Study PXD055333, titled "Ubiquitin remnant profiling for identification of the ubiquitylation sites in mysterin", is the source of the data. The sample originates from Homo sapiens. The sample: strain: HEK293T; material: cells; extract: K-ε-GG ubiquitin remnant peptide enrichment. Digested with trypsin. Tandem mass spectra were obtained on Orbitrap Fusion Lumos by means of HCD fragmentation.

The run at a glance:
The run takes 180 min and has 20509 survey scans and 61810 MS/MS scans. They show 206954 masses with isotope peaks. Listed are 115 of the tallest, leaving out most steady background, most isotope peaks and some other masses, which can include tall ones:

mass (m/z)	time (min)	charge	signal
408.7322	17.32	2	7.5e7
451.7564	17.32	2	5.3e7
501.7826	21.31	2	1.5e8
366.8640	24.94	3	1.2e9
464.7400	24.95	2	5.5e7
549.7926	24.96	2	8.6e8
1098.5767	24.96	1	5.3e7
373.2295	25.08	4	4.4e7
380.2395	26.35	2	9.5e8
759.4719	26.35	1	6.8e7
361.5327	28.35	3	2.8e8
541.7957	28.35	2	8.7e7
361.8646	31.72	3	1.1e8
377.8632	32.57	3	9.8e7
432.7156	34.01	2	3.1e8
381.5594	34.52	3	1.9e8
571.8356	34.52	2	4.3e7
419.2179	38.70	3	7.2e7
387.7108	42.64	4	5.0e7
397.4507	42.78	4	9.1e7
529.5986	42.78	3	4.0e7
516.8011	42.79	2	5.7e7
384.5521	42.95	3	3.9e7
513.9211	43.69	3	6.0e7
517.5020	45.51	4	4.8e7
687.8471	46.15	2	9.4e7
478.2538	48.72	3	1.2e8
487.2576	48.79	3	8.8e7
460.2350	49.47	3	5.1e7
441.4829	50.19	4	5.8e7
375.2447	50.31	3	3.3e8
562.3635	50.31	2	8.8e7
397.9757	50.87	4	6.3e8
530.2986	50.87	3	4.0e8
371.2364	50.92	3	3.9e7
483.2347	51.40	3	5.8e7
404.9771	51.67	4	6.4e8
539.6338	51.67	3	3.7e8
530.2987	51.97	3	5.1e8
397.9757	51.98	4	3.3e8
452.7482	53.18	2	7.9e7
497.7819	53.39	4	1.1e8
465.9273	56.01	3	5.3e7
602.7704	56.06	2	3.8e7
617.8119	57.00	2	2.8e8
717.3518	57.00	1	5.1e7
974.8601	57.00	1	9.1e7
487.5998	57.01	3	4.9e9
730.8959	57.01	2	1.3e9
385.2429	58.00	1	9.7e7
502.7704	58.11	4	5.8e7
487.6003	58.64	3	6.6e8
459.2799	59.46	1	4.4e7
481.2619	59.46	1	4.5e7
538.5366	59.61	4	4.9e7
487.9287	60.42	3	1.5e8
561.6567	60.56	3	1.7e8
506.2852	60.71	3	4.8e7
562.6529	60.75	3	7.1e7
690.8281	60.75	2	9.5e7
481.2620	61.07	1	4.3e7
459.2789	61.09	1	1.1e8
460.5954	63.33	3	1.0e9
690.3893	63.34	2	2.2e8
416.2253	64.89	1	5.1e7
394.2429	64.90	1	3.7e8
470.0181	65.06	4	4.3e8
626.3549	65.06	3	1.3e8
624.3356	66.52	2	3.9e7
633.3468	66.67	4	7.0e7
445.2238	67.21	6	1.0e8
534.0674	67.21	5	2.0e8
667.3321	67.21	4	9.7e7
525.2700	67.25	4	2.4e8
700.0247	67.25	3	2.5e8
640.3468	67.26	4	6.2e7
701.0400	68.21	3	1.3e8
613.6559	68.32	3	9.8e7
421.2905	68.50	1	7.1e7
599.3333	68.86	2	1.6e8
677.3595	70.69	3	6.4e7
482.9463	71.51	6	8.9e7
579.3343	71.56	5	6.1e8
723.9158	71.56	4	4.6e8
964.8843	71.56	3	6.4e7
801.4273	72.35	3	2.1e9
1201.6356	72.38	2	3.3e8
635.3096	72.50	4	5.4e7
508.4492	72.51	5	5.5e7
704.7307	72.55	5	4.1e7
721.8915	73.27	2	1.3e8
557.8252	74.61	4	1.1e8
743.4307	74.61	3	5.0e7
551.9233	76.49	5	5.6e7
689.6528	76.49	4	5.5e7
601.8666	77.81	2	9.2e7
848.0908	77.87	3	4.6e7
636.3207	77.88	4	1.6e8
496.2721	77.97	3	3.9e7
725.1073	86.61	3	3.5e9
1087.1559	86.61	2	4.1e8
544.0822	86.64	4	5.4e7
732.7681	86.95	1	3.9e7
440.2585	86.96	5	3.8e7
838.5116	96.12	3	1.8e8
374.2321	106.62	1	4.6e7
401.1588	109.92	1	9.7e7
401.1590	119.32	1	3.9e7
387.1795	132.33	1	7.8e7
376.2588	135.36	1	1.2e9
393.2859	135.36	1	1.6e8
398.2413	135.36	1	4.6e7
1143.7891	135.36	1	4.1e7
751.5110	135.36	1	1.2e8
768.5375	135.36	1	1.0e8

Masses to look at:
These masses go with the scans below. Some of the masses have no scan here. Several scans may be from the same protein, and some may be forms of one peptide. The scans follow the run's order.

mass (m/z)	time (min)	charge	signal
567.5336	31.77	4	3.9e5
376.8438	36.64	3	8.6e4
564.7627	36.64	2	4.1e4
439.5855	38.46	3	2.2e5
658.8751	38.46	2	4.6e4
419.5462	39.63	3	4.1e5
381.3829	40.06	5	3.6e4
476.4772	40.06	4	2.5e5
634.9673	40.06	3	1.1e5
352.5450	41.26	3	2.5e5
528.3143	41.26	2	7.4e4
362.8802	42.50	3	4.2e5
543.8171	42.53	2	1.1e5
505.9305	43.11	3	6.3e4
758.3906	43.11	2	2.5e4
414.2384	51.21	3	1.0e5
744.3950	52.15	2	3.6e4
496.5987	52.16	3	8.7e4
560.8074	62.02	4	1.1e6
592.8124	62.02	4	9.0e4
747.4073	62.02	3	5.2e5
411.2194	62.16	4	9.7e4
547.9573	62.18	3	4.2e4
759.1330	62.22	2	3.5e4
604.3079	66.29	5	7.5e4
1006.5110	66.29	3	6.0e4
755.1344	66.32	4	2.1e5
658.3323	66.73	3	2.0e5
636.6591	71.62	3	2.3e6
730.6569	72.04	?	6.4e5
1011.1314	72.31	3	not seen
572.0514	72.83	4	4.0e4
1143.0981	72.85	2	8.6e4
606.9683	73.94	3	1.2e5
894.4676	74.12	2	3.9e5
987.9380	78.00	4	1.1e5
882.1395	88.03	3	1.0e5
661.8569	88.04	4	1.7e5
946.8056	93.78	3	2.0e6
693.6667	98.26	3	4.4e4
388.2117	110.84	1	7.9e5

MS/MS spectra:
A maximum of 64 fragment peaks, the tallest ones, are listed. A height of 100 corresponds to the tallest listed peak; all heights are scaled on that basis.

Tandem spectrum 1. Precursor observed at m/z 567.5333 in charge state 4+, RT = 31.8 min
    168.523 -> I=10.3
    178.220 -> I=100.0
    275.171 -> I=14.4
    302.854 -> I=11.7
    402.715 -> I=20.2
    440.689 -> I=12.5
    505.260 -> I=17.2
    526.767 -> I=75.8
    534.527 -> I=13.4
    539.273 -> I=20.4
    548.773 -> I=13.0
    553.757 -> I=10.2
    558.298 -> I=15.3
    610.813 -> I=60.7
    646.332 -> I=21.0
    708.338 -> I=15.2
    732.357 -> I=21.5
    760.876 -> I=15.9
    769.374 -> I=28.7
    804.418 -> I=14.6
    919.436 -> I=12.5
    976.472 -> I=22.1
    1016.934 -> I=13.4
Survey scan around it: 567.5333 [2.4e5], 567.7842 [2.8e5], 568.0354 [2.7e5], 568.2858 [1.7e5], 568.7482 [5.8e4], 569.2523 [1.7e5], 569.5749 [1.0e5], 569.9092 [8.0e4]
Interpretation: KAEGGGGGGRPGAPAAGDGK[+114.0429]TEQK
Probability: 0.90
Peak labels: 275.171 (y2); 505.260 (y4); 804.418 (y6); 402.715 (y6^2); 919.436 (y7); 976.472 (y8); 526.767 (b13^2); 610.813 (b15^2); 646.332 (b16^2); 732.357 (b18^2); 760.876 (b19^2)

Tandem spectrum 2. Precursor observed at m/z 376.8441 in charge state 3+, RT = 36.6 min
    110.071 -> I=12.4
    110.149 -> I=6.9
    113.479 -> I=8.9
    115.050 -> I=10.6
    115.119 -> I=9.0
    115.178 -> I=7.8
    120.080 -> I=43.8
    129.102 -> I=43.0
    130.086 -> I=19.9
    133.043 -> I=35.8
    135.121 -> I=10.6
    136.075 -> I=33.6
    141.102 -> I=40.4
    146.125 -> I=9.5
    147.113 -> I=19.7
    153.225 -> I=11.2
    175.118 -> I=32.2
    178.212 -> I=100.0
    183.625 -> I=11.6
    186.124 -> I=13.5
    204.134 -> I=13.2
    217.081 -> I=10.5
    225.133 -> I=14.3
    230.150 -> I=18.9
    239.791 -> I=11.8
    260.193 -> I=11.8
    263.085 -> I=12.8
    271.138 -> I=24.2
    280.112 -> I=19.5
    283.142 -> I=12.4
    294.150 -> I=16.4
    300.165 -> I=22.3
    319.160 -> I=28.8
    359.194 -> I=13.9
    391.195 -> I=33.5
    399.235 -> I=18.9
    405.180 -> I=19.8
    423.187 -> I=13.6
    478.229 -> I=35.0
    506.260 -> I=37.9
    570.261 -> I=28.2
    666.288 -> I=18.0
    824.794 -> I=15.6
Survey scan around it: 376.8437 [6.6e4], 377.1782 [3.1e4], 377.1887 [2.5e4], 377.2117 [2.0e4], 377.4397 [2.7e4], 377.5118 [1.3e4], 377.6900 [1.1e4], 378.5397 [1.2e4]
Interpretation: GK[+114.0429]VC[+57.0215]FEM[+15.9949]K
Probability: 0.99
Peak labels: 147.113 (y1); 294.150 (y2); 423.187 (y3); 570.261 (y4); 300.165 (b2); 399.235 (b3); 129.102 (y1-H2O); 130.086 (y1-NH3); 230.150 (y2-CH4SO); 359.194 (y3-CH4SO); 405.180 (y3-H2O); 506.260 (y4-CH4SO); 666.288 (y5-CH4SO); 283.142 (b2-NH3); 120.080 (immonium F); 133.043 (immonium C(cam))

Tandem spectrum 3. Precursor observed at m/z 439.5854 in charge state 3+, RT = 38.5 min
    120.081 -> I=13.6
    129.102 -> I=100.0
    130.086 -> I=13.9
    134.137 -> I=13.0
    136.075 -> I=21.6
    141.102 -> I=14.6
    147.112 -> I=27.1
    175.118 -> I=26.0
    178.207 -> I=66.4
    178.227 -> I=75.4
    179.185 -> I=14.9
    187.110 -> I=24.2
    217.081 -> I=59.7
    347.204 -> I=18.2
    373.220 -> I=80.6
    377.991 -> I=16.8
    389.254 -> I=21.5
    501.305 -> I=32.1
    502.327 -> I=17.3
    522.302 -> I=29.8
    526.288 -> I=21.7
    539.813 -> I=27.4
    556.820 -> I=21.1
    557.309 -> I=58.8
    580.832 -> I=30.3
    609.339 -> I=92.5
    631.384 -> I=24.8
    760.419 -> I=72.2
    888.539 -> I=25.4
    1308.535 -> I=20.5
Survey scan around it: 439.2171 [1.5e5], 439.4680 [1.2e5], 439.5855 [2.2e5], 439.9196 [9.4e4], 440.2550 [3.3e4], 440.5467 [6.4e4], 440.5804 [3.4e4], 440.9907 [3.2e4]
Interpretation: VSELKEELK[+114.0429]K
Probability: 0.99
Peak labels: 147.112 (y1); 389.254 (y2); 502.327 (y3); 631.384 (y4); 760.419 (y5); 501.305 (y7^2); 609.339 (y9^2); 187.110 (b2); 129.102 (y1-H2O); 130.086 (y1-NH3); 556.820 (y8-H2O^2); 557.309 (y8-NH3^2)

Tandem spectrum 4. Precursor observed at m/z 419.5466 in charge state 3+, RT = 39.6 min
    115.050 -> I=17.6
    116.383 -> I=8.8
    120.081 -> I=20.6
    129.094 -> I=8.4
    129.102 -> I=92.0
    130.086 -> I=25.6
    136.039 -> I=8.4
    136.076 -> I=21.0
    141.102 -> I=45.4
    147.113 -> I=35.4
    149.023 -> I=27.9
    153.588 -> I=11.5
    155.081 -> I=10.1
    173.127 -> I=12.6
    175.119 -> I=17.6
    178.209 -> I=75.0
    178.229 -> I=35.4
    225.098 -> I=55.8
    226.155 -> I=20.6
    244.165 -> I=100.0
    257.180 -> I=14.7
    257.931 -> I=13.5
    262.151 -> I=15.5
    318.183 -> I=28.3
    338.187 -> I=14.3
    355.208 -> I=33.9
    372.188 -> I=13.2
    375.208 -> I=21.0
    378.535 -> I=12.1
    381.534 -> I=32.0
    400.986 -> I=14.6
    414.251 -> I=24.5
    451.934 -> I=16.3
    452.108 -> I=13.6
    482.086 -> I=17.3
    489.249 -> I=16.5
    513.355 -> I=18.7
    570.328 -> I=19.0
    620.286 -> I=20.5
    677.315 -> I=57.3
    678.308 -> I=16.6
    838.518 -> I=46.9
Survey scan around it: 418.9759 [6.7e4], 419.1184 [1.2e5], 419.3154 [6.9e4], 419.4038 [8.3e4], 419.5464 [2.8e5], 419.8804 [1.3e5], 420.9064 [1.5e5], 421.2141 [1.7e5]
Interpretation: HSIK[+114.0429]GMNMPK
Probability: 0.99
Peak labels: 147.113 (y1); 244.165 (y2); 375.208 (y3); 489.249 (y4); 620.286 (y5); 677.315 (y6); 225.098 (b2); 338.187 (b3); 129.102 (y1-H2O); 130.086 (y1-NH3); 226.155 (y2-H2O)

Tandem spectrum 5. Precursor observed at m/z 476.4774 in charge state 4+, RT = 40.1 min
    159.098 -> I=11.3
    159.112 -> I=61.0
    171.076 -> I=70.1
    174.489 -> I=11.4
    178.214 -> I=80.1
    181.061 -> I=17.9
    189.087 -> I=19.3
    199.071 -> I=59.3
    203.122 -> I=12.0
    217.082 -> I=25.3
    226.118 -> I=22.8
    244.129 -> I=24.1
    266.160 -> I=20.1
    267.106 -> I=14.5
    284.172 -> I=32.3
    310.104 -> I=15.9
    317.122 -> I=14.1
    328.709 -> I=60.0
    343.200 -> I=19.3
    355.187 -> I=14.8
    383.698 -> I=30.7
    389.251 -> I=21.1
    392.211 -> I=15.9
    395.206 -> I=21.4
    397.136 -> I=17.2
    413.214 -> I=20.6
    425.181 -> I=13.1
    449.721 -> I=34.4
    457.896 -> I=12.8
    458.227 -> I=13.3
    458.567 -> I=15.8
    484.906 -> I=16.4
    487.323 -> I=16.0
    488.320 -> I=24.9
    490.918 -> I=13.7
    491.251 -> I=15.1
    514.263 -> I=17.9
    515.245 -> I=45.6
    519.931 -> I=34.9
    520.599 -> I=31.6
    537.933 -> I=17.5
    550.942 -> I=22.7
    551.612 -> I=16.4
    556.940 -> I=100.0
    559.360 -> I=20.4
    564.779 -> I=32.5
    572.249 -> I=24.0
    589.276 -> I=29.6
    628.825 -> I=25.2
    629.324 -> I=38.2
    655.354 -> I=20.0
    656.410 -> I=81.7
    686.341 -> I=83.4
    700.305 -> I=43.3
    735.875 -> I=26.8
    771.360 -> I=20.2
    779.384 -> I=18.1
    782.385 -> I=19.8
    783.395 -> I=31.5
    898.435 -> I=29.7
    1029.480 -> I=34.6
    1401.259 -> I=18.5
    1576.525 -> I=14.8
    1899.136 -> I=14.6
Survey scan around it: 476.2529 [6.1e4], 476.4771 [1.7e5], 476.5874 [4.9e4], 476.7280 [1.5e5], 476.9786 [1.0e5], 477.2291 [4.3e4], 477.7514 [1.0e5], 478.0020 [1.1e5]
Interpretation: ESESVDKVMDQK[+114.0429]EHK
Probability: 0.99
Peak labels: 284.172 (y2); 413.214 (y3); 655.354 (y4); 392.211 (y5^2); 898.435 (y6); 449.721 (y6^2); 1029.480 (y7); 515.245 (y7^2); 564.779 (y8^2); 628.825 (y9^2); 686.341 (y10^2); 457.896 (y10^3); 735.875 (y11^2); 490.918 (y11^3); 779.384 (y12^2); 519.931 (y12^3); 217.082 (b2); 266.160 (y2-H2O); 395.206 (y3-H2O); 383.698 (y5-NH3^2); 199.071 (b2-H2O); 189.087 (a2); 343.200 (int. VDK); 458.227 (y10^3 iso1); 491.251 (y11^3 iso1); 629.324 (y9^2 iso1)

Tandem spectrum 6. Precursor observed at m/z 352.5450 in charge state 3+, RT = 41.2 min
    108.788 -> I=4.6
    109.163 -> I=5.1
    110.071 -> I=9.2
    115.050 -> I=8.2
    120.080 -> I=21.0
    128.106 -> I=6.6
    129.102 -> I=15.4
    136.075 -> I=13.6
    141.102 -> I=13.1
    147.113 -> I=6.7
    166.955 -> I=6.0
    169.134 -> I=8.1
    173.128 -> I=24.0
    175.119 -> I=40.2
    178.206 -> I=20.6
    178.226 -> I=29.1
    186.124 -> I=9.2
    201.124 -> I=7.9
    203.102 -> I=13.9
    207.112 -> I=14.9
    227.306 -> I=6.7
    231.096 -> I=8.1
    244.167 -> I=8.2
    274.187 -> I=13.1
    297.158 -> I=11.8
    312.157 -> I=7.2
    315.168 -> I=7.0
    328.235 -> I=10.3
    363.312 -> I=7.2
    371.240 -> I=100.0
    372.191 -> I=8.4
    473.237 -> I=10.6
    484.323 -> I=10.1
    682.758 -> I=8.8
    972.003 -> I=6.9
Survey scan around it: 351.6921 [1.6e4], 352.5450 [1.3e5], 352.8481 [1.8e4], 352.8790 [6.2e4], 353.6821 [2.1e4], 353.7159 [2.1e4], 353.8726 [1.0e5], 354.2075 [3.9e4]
Interpretation: VTEK[+114.0429]IPVR
Probability: 0.98
Peak labels: 175.119 (y1); 274.187 (y2); 371.240 (y3); 186.124 (y3^2); 484.323 (y4); 201.124 (b2); 312.157 (b3-H2O); 173.128 (a2); 203.102 (int. TE-CO); 231.096 (int. TE); 473.237 (int. TEK[+114.0429])

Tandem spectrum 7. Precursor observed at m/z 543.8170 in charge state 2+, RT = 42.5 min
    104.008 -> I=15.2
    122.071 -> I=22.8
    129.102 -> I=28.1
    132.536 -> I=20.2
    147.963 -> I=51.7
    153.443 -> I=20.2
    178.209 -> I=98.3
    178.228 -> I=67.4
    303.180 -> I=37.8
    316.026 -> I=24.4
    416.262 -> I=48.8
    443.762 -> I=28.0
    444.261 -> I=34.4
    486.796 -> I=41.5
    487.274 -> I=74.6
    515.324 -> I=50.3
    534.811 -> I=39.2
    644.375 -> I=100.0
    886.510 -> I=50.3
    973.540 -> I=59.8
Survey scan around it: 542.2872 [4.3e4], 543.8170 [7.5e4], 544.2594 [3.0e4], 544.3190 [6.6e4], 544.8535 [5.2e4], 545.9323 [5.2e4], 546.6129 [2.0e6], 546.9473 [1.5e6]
Interpretation: ISK[+114.0429]EVLAGR
Probability: 0.99
Peak labels: 303.180 (y3); 416.262 (y4); 515.324 (y5); 644.375 (y6); 886.510 (y7); 443.762 (y7^2); 973.540 (y8); 487.274 (y8^2); 534.811 (precursor-H2O^2)

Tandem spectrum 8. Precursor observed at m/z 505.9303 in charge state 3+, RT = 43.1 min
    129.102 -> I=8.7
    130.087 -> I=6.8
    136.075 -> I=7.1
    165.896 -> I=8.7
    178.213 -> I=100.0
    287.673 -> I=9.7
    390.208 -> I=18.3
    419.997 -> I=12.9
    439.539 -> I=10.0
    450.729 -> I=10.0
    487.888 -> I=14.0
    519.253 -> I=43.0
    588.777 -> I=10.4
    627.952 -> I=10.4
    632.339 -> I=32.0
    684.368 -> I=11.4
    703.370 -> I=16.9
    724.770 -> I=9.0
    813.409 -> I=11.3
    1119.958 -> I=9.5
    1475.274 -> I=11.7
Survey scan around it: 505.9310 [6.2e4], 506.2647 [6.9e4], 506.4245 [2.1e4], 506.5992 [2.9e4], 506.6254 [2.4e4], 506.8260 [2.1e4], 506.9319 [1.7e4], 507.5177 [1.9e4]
Interpretation: LK[+114.0429]AEQEALESQR
Probability: 0.90
Peak labels: 390.208 (y3); 519.253 (y4); 632.339 (y5); 703.370 (y6); 684.368 (b5); 813.409 (b6)

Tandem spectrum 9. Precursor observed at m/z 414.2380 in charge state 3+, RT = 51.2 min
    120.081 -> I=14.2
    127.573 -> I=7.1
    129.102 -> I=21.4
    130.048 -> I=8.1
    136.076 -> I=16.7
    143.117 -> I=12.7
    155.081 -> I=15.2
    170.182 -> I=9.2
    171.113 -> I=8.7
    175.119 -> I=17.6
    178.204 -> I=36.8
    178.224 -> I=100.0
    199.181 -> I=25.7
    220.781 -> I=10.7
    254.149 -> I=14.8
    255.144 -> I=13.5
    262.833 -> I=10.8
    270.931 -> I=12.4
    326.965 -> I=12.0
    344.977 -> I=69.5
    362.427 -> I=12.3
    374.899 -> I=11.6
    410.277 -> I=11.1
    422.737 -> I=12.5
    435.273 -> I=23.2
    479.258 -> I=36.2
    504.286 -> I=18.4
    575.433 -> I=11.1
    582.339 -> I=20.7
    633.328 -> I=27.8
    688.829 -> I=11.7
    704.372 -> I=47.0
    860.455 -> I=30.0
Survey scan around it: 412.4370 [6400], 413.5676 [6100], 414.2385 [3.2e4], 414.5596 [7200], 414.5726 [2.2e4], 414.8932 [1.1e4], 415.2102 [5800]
Interpretation: IGLPGVAEK[+114.0429]SR
Probability: 0.99
Peak labels: 175.119 (y1); 504.286 (y3); 633.328 (y4); 704.372 (y5); 860.455 (y7); 479.258 (y8^2); 171.113 (b2); 143.117 (a2); 254.149 (int. PGV)

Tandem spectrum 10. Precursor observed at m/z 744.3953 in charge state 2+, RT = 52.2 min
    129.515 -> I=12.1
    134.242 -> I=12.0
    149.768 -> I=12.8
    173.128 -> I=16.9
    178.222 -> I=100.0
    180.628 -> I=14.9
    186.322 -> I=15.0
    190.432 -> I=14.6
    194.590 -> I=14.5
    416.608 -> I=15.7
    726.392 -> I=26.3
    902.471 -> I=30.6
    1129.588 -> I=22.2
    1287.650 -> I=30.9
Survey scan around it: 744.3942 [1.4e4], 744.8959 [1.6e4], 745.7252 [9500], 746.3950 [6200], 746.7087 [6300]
Interpretation: SIGTGGIQDLK[+114.0429]ER
Probability: 0.90
Peak labels: 902.471 (y6); 1129.588 (y9); 1287.650 (y11); 173.128 (a2)

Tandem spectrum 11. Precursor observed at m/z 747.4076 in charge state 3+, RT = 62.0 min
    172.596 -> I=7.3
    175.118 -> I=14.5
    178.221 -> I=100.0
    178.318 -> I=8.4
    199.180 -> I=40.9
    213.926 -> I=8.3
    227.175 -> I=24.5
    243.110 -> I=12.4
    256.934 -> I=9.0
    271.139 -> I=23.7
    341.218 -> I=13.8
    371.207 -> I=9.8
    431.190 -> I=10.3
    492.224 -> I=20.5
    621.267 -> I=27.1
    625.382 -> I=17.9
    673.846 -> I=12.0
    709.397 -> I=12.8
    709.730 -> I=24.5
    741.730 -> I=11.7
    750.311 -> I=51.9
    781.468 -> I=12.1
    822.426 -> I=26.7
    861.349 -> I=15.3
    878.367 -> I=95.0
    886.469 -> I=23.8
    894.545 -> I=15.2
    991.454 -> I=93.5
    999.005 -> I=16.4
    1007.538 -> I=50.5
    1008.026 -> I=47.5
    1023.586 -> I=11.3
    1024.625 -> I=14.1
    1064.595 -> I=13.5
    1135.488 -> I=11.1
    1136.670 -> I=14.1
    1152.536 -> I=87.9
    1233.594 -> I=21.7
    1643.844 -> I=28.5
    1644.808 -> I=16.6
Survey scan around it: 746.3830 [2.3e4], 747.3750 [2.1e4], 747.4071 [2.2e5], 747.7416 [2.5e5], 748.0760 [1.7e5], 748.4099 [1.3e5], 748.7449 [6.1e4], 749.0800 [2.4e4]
Interpretation: LLNQKPLSLK[+114.0429]LQEEGMER
Probability: 0.99
Peak labels: 175.118 (y1); 492.224 (y4); 621.267 (y5); 750.311 (y6); 878.367 (y7); 991.454 (y8); 1233.594 (y9); 673.846 (y10^2); 1643.844 (y13); 822.426 (y13^2); 886.469 (y14^2); 1007.538 (y16^2); 227.175 (b2); 341.218 (b3); 894.545 (b8); 625.382 (b10^2); 861.349 (y7-NH3); 999.005 (y16-NH3^2); 199.180 (a2); 741.730 (precursor-NH3^3); 243.110 (int. NQ); 371.207 (int. NQK)

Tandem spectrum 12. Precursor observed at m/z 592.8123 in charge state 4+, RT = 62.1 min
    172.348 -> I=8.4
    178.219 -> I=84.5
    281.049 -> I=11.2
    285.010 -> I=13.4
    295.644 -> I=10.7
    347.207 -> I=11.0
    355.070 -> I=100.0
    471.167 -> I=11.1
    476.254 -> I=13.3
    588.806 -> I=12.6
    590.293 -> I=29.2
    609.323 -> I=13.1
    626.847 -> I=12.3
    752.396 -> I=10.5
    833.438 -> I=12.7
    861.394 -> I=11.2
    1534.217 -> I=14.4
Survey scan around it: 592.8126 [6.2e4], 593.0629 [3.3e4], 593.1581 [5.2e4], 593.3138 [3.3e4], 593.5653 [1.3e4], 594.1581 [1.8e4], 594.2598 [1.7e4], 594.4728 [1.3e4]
Interpretation: YGLK[+114.0429]HLAEEKPDGLINEATR
Probability: 0.35
Not ruled out: YGLKHLAEEK[+114.0429]PDGLINEATR [0.25]
Peak labels (best match): 347.207 (y3); 476.254 (y4); 590.293 (y5); 833.438 (b14^2)

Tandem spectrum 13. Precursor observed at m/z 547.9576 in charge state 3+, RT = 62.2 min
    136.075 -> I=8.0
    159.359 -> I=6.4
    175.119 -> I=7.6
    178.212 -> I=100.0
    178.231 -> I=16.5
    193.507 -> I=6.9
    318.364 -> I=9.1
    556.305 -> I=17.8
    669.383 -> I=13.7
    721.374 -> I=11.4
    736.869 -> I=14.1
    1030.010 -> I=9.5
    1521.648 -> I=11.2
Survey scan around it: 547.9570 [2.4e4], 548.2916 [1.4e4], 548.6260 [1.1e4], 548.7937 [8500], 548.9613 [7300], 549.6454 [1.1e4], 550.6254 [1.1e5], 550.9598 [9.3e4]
Interpretation: VTK[+114.0429]MDANVLMHLR
Probability: 0.90
Peak labels: 175.119 (y1); 556.305 (y4); 669.383 (y5); 721.374 (y11^2)

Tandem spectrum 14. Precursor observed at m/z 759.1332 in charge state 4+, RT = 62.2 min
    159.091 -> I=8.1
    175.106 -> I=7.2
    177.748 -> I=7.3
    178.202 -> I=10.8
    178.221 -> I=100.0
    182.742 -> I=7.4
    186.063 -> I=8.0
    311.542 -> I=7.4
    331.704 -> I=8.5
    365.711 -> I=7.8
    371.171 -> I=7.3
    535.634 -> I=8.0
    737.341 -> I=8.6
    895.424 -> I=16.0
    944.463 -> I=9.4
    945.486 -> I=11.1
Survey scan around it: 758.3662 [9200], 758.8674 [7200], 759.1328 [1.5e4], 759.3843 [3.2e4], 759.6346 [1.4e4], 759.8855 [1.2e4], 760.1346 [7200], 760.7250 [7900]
Interpretation: TTWVTKHAAENPGK[+114.0429]YNILGTNTIM[+15.9949]DK
Probability: 0.30
Not ruled out: TTWVTK[+114.0429]HAAENPGKYNILGTNTIM[+15.9949]DK [0.30]
Peak labels (best match): 737.341 (y6); 895.424 (y8); 944.463 (y24^3); 371.171 (b3-H2O); 175.106 (a2); 159.091 (immonium W)

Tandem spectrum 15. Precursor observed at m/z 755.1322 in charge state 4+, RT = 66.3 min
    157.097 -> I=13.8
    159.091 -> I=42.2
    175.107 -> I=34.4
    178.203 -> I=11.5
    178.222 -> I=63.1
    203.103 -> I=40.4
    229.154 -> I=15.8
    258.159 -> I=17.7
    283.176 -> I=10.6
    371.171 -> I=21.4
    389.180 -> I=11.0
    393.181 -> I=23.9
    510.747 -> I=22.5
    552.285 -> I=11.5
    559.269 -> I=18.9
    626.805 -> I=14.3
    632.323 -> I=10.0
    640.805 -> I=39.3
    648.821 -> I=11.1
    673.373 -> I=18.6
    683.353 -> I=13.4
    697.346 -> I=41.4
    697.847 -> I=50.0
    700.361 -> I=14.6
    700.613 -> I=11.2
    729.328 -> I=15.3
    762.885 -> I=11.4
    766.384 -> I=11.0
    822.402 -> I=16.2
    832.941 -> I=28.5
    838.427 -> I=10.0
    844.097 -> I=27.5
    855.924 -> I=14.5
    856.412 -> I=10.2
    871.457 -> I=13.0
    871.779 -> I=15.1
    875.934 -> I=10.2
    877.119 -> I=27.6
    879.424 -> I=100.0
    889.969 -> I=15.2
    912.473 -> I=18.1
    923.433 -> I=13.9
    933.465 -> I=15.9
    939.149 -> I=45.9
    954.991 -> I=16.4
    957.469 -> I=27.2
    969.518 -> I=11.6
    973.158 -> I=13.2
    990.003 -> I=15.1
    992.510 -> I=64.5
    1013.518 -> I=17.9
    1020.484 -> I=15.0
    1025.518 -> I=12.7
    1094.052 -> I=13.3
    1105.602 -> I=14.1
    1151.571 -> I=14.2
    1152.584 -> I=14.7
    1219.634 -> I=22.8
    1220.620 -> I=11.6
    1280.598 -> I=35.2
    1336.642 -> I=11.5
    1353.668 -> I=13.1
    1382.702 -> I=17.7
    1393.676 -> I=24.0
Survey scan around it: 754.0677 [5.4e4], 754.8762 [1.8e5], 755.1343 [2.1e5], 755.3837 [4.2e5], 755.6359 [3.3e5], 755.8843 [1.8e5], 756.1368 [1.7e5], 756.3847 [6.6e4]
Interpretation: TTWVTK[+114.0429]HAAENPGKYNILGTNTIMDK
Probability: 0.99
Peak labels: 393.181 (y3); 822.402 (y7); 879.424 (y8); 992.510 (y9); 1105.602 (y10); 1219.634 (y11); 1382.702 (y12); 832.941 (y15^2); 889.969 (y16^2); 990.003 (y18^2); 1025.518 (y19^2); 1094.052 (y20^2); 844.097 (y22^3); 877.119 (y23^3); 939.149 (y24^3); 203.103 (b2); 389.180 (b3); 1353.668 (b11); 1013.518 (b17^2); 766.384 (b20^3); 371.171 (b3-H2O); 1336.642 (b11-NH3); 175.107 (a2); 283.176 (int. PGK); 673.373 (int. PGKYNI); 159.091 (immonium W)

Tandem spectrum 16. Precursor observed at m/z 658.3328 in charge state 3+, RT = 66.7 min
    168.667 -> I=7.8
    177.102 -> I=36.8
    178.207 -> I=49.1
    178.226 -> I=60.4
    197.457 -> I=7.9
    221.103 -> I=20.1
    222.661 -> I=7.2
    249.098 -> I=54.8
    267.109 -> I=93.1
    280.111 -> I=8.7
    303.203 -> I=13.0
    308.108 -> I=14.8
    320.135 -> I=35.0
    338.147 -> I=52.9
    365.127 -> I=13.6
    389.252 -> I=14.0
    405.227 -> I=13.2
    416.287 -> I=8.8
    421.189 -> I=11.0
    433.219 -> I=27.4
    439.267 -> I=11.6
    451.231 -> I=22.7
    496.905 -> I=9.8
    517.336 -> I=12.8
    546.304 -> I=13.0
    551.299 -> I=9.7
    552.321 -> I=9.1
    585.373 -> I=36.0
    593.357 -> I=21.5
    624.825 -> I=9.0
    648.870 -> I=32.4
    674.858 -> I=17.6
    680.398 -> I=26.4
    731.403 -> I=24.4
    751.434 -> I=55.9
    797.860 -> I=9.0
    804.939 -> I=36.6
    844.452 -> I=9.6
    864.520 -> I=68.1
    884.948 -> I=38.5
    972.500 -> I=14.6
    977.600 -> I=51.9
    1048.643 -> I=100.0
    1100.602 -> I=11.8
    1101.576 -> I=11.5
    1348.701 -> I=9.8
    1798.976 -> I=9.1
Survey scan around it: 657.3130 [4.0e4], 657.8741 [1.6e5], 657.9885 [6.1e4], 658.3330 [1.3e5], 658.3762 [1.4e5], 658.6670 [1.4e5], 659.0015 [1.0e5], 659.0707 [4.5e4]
Interpretation: GFC[+57.0215]FITFKEEEPVK[+114.0429]K
Probability: 0.80
Not ruled out: GFC[+57.0215]FITFKEEEPVKK[+114.0429] [0.20]
Peak labels (best match): 389.252 (y2); 585.373 (y4); 972.500 (y7); 1100.602 (y8); 1348.701 (y10); 674.858 (y10^2); 731.403 (y11^2); 804.939 (y12^2); 884.948 (y13^2); 365.127 (b3); 177.102 (a2); 421.189 (int. C[+57.0215]FI); 439.267 (int. PVK[+114.0429])
Further peaks fit a co-eluting peptide: EHALLAYTLGVK [z=2] - 267.109 (b2); 303.203 (y3); 338.147 (b3); 416.287 (y4); 451.231 (b4); 517.336 (y5); 680.398 (y6); 751.434 (y7); 864.520 (y8); 977.600 (y9); 1048.643 (y10)

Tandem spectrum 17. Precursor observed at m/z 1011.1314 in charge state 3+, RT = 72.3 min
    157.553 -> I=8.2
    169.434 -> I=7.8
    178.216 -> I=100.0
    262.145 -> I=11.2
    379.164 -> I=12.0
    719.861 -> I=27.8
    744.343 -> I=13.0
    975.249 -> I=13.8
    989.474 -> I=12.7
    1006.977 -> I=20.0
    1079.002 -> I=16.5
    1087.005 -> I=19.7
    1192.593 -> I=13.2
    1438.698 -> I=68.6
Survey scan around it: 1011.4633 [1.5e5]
Interpretation: EADTDVQVC[+57.0215]PNYSIPQKTDSYFNPK[+114.0429] with an M+1 precursor
Probability: 0.35
Not ruled out: EADTDVQVC[+57.0215]PNYSIPQK[+114.0429]TDSYFNPK with an M+1 precursor [0.25]
Peak labels (best match): 1438.698 (y11); 719.861 (y11^2); 1006.977 (y16^2); 1087.005 (y17^2)

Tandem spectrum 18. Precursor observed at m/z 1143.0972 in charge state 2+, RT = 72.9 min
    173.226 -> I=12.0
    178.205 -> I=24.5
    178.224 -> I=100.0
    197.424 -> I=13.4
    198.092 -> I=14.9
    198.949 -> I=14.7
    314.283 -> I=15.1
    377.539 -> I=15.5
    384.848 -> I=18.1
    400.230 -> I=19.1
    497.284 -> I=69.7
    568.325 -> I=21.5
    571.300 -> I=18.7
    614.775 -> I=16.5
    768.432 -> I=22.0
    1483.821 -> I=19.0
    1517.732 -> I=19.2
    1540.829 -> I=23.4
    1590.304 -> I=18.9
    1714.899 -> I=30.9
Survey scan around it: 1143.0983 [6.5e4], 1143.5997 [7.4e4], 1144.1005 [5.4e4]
Interpretation: EAAGK[+114.0429]SSGPTSLFAVTVAPPGAR
Probability: 0.90
Peak labels: 400.230 (y4); 497.284 (y5); 568.325 (y6); 768.432 (y8); 1483.821 (y15); 1540.829 (y16); 1714.899 (y18); 1517.732 (b15)

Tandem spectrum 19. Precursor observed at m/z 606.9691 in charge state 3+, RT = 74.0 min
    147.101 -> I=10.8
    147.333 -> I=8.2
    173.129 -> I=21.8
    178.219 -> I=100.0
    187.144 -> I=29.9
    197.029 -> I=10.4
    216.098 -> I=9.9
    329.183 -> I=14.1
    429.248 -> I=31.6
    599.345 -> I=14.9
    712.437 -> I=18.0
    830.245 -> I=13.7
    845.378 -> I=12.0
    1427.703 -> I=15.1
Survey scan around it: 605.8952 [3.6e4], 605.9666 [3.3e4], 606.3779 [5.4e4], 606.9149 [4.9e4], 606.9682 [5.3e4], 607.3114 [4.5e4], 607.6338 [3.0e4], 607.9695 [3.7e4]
Interpretation: K[+114.0429]DC[+57.0215]EVVMMIGLPGAGK
Probability: 0.90
Peak labels: 429.248 (y5); 599.345 (y7); 712.437 (y8); 845.378 (b6)

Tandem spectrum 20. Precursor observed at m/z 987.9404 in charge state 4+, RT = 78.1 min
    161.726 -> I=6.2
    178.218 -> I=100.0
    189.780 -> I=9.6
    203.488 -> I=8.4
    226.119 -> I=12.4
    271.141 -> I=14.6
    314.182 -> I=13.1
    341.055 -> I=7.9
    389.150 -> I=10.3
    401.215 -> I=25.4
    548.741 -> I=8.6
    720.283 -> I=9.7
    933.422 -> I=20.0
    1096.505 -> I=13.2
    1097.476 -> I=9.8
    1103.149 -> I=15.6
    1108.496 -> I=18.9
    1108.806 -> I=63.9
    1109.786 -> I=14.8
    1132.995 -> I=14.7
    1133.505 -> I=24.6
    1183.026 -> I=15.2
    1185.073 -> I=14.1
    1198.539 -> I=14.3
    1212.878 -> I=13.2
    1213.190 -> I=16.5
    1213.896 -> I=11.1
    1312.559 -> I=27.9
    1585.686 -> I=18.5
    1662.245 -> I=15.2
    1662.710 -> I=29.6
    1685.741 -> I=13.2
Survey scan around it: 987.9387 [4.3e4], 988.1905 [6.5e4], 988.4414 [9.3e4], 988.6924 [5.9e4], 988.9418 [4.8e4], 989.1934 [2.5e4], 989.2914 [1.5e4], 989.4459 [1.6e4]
Interpretation: AK[+114.0429]SPQPPVEEEDEHFDDTVVC[+57.0215]LDTYNC[+57.0215]DLHFK
Probability: 0.90
Peak labels: 933.422 (y7); 1096.505 (y8); 548.741 (y8^2); 1312.559 (y10); 1585.686 (y12); 1108.496 (y27^3); 314.182 (b2); 401.215 (b3); 1132.995 (b19^2); 1097.476 (b27^3); 389.150 (int. C[+57.0215]LD); 1133.505 (b19^2 iso1)

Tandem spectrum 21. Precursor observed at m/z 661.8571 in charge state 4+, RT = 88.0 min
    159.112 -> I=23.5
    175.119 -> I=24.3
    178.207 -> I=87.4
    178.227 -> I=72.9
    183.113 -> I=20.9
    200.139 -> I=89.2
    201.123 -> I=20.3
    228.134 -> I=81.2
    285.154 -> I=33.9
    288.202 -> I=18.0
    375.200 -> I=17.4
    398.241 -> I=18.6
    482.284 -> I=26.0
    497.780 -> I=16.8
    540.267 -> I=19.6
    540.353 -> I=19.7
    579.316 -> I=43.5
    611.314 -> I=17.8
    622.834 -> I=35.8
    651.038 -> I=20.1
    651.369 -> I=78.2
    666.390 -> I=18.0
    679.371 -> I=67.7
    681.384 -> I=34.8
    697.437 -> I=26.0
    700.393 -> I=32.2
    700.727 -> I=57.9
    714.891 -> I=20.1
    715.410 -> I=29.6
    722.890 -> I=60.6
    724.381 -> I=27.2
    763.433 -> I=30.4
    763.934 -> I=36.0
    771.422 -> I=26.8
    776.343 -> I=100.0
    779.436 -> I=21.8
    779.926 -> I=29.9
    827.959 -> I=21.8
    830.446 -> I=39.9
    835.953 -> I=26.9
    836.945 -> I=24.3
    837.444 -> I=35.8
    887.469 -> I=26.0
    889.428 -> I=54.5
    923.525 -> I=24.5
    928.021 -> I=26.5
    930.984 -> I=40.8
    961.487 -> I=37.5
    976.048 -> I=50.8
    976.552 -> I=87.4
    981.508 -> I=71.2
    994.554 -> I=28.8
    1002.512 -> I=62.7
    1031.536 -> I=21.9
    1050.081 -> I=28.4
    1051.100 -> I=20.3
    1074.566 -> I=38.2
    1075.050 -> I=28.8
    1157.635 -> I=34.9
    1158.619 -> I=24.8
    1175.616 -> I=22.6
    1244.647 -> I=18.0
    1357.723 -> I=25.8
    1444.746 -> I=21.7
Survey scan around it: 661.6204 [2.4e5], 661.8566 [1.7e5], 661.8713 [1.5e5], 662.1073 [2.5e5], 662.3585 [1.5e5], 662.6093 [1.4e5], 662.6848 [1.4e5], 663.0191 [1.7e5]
Interpretation: NLGIVSVTSTDISSLYAK[+114.0429]AQHVAR
Probability: 0.98
Peak labels: 175.119 (y1); 482.284 (y4); 681.384 (y6); 923.525 (y7); 994.554 (y8); 497.780 (y8^2); 1157.635 (y9); 579.316 (y9^2); 1357.723 (y11); 679.371 (y11^2); 1444.746 (y12); 722.890 (y12^2); 779.436 (y13^2); 836.945 (y14^2); 887.469 (y15^2); 930.984 (y16^2); 981.508 (y17^2); 1074.566 (y19^2); 228.134 (b2); 285.154 (b3); 398.241 (b4); 666.390 (b7-NH3); 200.139 (a2); 837.444 (y14^2 iso1)

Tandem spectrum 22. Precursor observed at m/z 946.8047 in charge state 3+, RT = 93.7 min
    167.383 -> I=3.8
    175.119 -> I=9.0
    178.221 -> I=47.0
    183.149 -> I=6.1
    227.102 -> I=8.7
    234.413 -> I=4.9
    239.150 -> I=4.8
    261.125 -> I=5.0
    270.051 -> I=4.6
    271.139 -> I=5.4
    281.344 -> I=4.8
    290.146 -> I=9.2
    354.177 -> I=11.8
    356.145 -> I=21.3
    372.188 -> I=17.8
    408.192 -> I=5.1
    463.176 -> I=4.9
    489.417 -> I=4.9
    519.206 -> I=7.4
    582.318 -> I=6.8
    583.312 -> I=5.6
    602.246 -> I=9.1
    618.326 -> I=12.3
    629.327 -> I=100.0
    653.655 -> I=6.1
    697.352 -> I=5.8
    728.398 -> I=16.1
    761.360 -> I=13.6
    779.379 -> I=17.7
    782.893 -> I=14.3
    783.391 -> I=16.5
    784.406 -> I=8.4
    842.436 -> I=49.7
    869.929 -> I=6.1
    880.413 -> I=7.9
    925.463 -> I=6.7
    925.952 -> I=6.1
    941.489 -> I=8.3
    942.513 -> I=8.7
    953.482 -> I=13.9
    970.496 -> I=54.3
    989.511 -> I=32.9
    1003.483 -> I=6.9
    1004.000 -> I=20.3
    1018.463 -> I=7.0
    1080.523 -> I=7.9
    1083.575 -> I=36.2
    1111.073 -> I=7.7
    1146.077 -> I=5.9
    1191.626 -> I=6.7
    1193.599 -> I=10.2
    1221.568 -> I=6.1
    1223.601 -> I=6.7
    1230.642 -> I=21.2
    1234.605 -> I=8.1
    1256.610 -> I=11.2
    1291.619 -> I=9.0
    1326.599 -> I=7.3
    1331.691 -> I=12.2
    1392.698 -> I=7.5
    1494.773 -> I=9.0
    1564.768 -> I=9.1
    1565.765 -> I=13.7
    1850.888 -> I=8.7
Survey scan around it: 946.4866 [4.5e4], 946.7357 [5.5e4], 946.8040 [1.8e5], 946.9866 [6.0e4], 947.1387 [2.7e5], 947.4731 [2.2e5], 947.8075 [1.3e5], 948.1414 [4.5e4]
Interpretation: EK[+114.0429]PYFPIPEEYTFIQNVPLEDR
Probability: 0.99
Peak labels: 175.119 (y1); 290.146 (y2); 629.327 (y5); 728.398 (y6); 842.436 (y7); 970.496 (y8); 1083.575 (y9); 1230.642 (y10); 1331.691 (y11); 1494.773 (y12); 925.463 (y15^2); 372.188 (b2); 779.379 (b5); 989.511 (b7); 953.482 (y8-NH3); 354.177 (b2-H2O); 761.360 (b5-H2O); 1850.888 (b14-H2O); 925.952 (b14-H2O^2); 227.102 (int. PE); 261.125 (int. PY); 356.145 (int. PEE); 408.192 (int. PYF); 519.206 (int. PEEY); 618.326 (int. PYFPI)

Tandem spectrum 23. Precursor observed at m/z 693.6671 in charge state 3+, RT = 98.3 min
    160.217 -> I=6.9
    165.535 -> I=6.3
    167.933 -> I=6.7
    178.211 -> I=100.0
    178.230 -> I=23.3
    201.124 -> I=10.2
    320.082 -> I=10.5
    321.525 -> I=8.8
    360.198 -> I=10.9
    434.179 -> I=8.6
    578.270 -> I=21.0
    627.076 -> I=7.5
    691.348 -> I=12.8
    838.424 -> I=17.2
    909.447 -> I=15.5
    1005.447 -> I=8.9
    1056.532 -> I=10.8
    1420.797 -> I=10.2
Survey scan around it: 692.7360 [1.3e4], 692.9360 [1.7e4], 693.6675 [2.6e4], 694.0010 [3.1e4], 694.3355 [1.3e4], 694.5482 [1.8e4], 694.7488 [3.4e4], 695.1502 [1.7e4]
Interpretation: LSASSLTM[+15.9949]ESFAFLW[+31.9898]AGGR
Probability: 0.40
Peak labels: 360.198 (y4); 578.270 (y5); 691.348 (y6); 838.424 (y7); 909.447 (y8); 1056.532 (y9); 201.124 (b2); 1005.447 (b10-H2O)

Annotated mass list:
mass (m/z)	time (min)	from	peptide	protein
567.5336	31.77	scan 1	KAEGGGGGGRPGAPAAGDGK[+114.0429]TEQK	HNRNPU
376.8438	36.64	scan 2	GK[+114.0429]VC[+57.0215]FEM[+15.9949]K	HNRNPU
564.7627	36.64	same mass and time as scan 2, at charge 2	GK[+114.0429]VC[+57.0215]FEM[+15.9949]K	HNRNPU
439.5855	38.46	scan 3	VSELKEELK[+114.0429]K	HNRNPU
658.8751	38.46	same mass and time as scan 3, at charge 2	VSELKEELK[+114.0429]K	HNRNPU
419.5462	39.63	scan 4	HSIK[+114.0429]GMNMPK	TRMT1L
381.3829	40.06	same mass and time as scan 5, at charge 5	ESESVDKVMDQK[+114.0429]EHK	HNRNPD
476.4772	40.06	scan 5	ESESVDKVMDQK[+114.0429]EHK	HNRNPD
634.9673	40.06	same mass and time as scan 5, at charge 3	ESESVDKVMDQK[+114.0429]EHK	HNRNPD
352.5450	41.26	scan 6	VTEK[+114.0429]IPVR	HNRNPU
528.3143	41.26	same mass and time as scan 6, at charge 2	VTEK[+114.0429]IPVR	HNRNPU
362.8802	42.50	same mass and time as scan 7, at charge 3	ISK[+114.0429]EVLAGR	HNRNPU
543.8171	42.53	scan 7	ISK[+114.0429]EVLAGR	HNRNPU
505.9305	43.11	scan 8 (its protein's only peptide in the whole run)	LK[+114.0429]AEQEALESQR	CEP350 (rests on one peptide)
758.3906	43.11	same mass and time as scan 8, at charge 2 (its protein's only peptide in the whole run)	LK[+114.0429]AEQEALESQR	CEP350 (rests on one peptide)
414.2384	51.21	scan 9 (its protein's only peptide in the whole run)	IGLPGVAEK[+114.0429]SR	EXOSC5 (rests on one peptide)
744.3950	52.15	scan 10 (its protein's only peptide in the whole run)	SIGTGGIQDLK[+114.0429]ER	EXOC5 (rests on one peptide)
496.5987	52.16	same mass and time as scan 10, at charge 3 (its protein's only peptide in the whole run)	SIGTGGIQDLK[+114.0429]ER	EXOC5 (rests on one peptide)
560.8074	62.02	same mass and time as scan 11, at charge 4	LLNQKPLSLK[+114.0429]LQEEGMER	LRSAM1
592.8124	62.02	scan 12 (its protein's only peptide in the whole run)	YGLK[+114.0429]HLAEEKPDGLINEATR (only a guess)	ZNG1B, if the peptide is right (rests on one peptide)
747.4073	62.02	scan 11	LLNQKPLSLK[+114.0429]LQEEGMER	LRSAM1
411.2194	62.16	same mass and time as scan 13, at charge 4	VTK[+114.0429]MDANVLMHLR	TRMT1L
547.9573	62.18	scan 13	VTK[+114.0429]MDANVLMHLR	TRMT1L
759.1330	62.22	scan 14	TTWVTKHAAENPGK[+114.0429]YNILGTNTIM[+15.9949]DK (only a guess)	HNRNPU, if the peptide is right
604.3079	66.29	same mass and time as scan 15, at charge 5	TTWVTK[+114.0429]HAAENPGKYNILGTNTIMDK	HNRNPU
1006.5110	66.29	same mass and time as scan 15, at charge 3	TTWVTK[+114.0429]HAAENPGKYNILGTNTIMDK	HNRNPU
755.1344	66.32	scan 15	TTWVTK[+114.0429]HAAENPGKYNILGTNTIMDK	HNRNPU
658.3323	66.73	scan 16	GFC[+57.0215]FITFKEEEPVK[+114.0429]K (site uncertain)	HNRNPD
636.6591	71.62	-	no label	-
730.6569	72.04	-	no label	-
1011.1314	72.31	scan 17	EADTDVQVC[+57.0215]PNYSIPQKTDSYFNPK[+114.0429] with an M+1 precursor (only a guess)	TRMT1L, if the peptide is right
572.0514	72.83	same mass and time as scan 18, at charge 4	EAAGK[+114.0429]SSGPTSLFAVTVAPPGAR	HNRNPU
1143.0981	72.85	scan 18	EAAGK[+114.0429]SSGPTSLFAVTVAPPGAR	HNRNPU
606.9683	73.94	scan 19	K[+114.0429]DC[+57.0215]EVVMMIGLPGAGK	HNRNPU
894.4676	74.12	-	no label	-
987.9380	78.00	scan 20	AK[+114.0429]SPQPPVEEEDEHFDDTVVC[+57.0215]LDTYNC[+57.0215]DLHFK	HNRNPU
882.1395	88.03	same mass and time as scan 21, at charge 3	NLGIVSVTSTDISSLYAK[+114.0429]AQHVAR	TRMT1L
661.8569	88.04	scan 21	NLGIVSVTSTDISSLYAK[+114.0429]AQHVAR	TRMT1L
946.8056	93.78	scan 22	EK[+114.0429]PYFPIPEEYTFIQNVPLEDR	HNRNPU
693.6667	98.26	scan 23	LSASSLTM[+15.9949]ESFAFLW[+31.9898]AGGR (only a guess)	HNRNPU, if the peptide is right
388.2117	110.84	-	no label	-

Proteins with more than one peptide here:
- Scans 1, 2, 3, 6, 7, 15, 18, 19, 20 and 22: 10 peptides of Heterogeneous nuclear ribonucleoprotein U (HNRNPU, Q00839). These scans cover residues 13-22, 182-204, 215-238, 269-300, 332-347, 434-442, 463-484 and 495-536 of its 825 residues. Scans 14 and 23 may belong here too.
- Scans 4, 13 and 21: 3 peptides of tRNA (guanine(27)-N(2))-dimethyltransferase (TRMT1L, Q7Z2T5). These scans cover residues 353-365, 391-414 and 641-650 of its 733 residues. Scan 17 may belong here too.
- Scans 5 and 16: 2 peptides of Heterogeneous nuclear ribonucleoprotein D0 (HNRNPD, Q14103). These scans cover residues 147-161 and 224-238 of its 355 residues.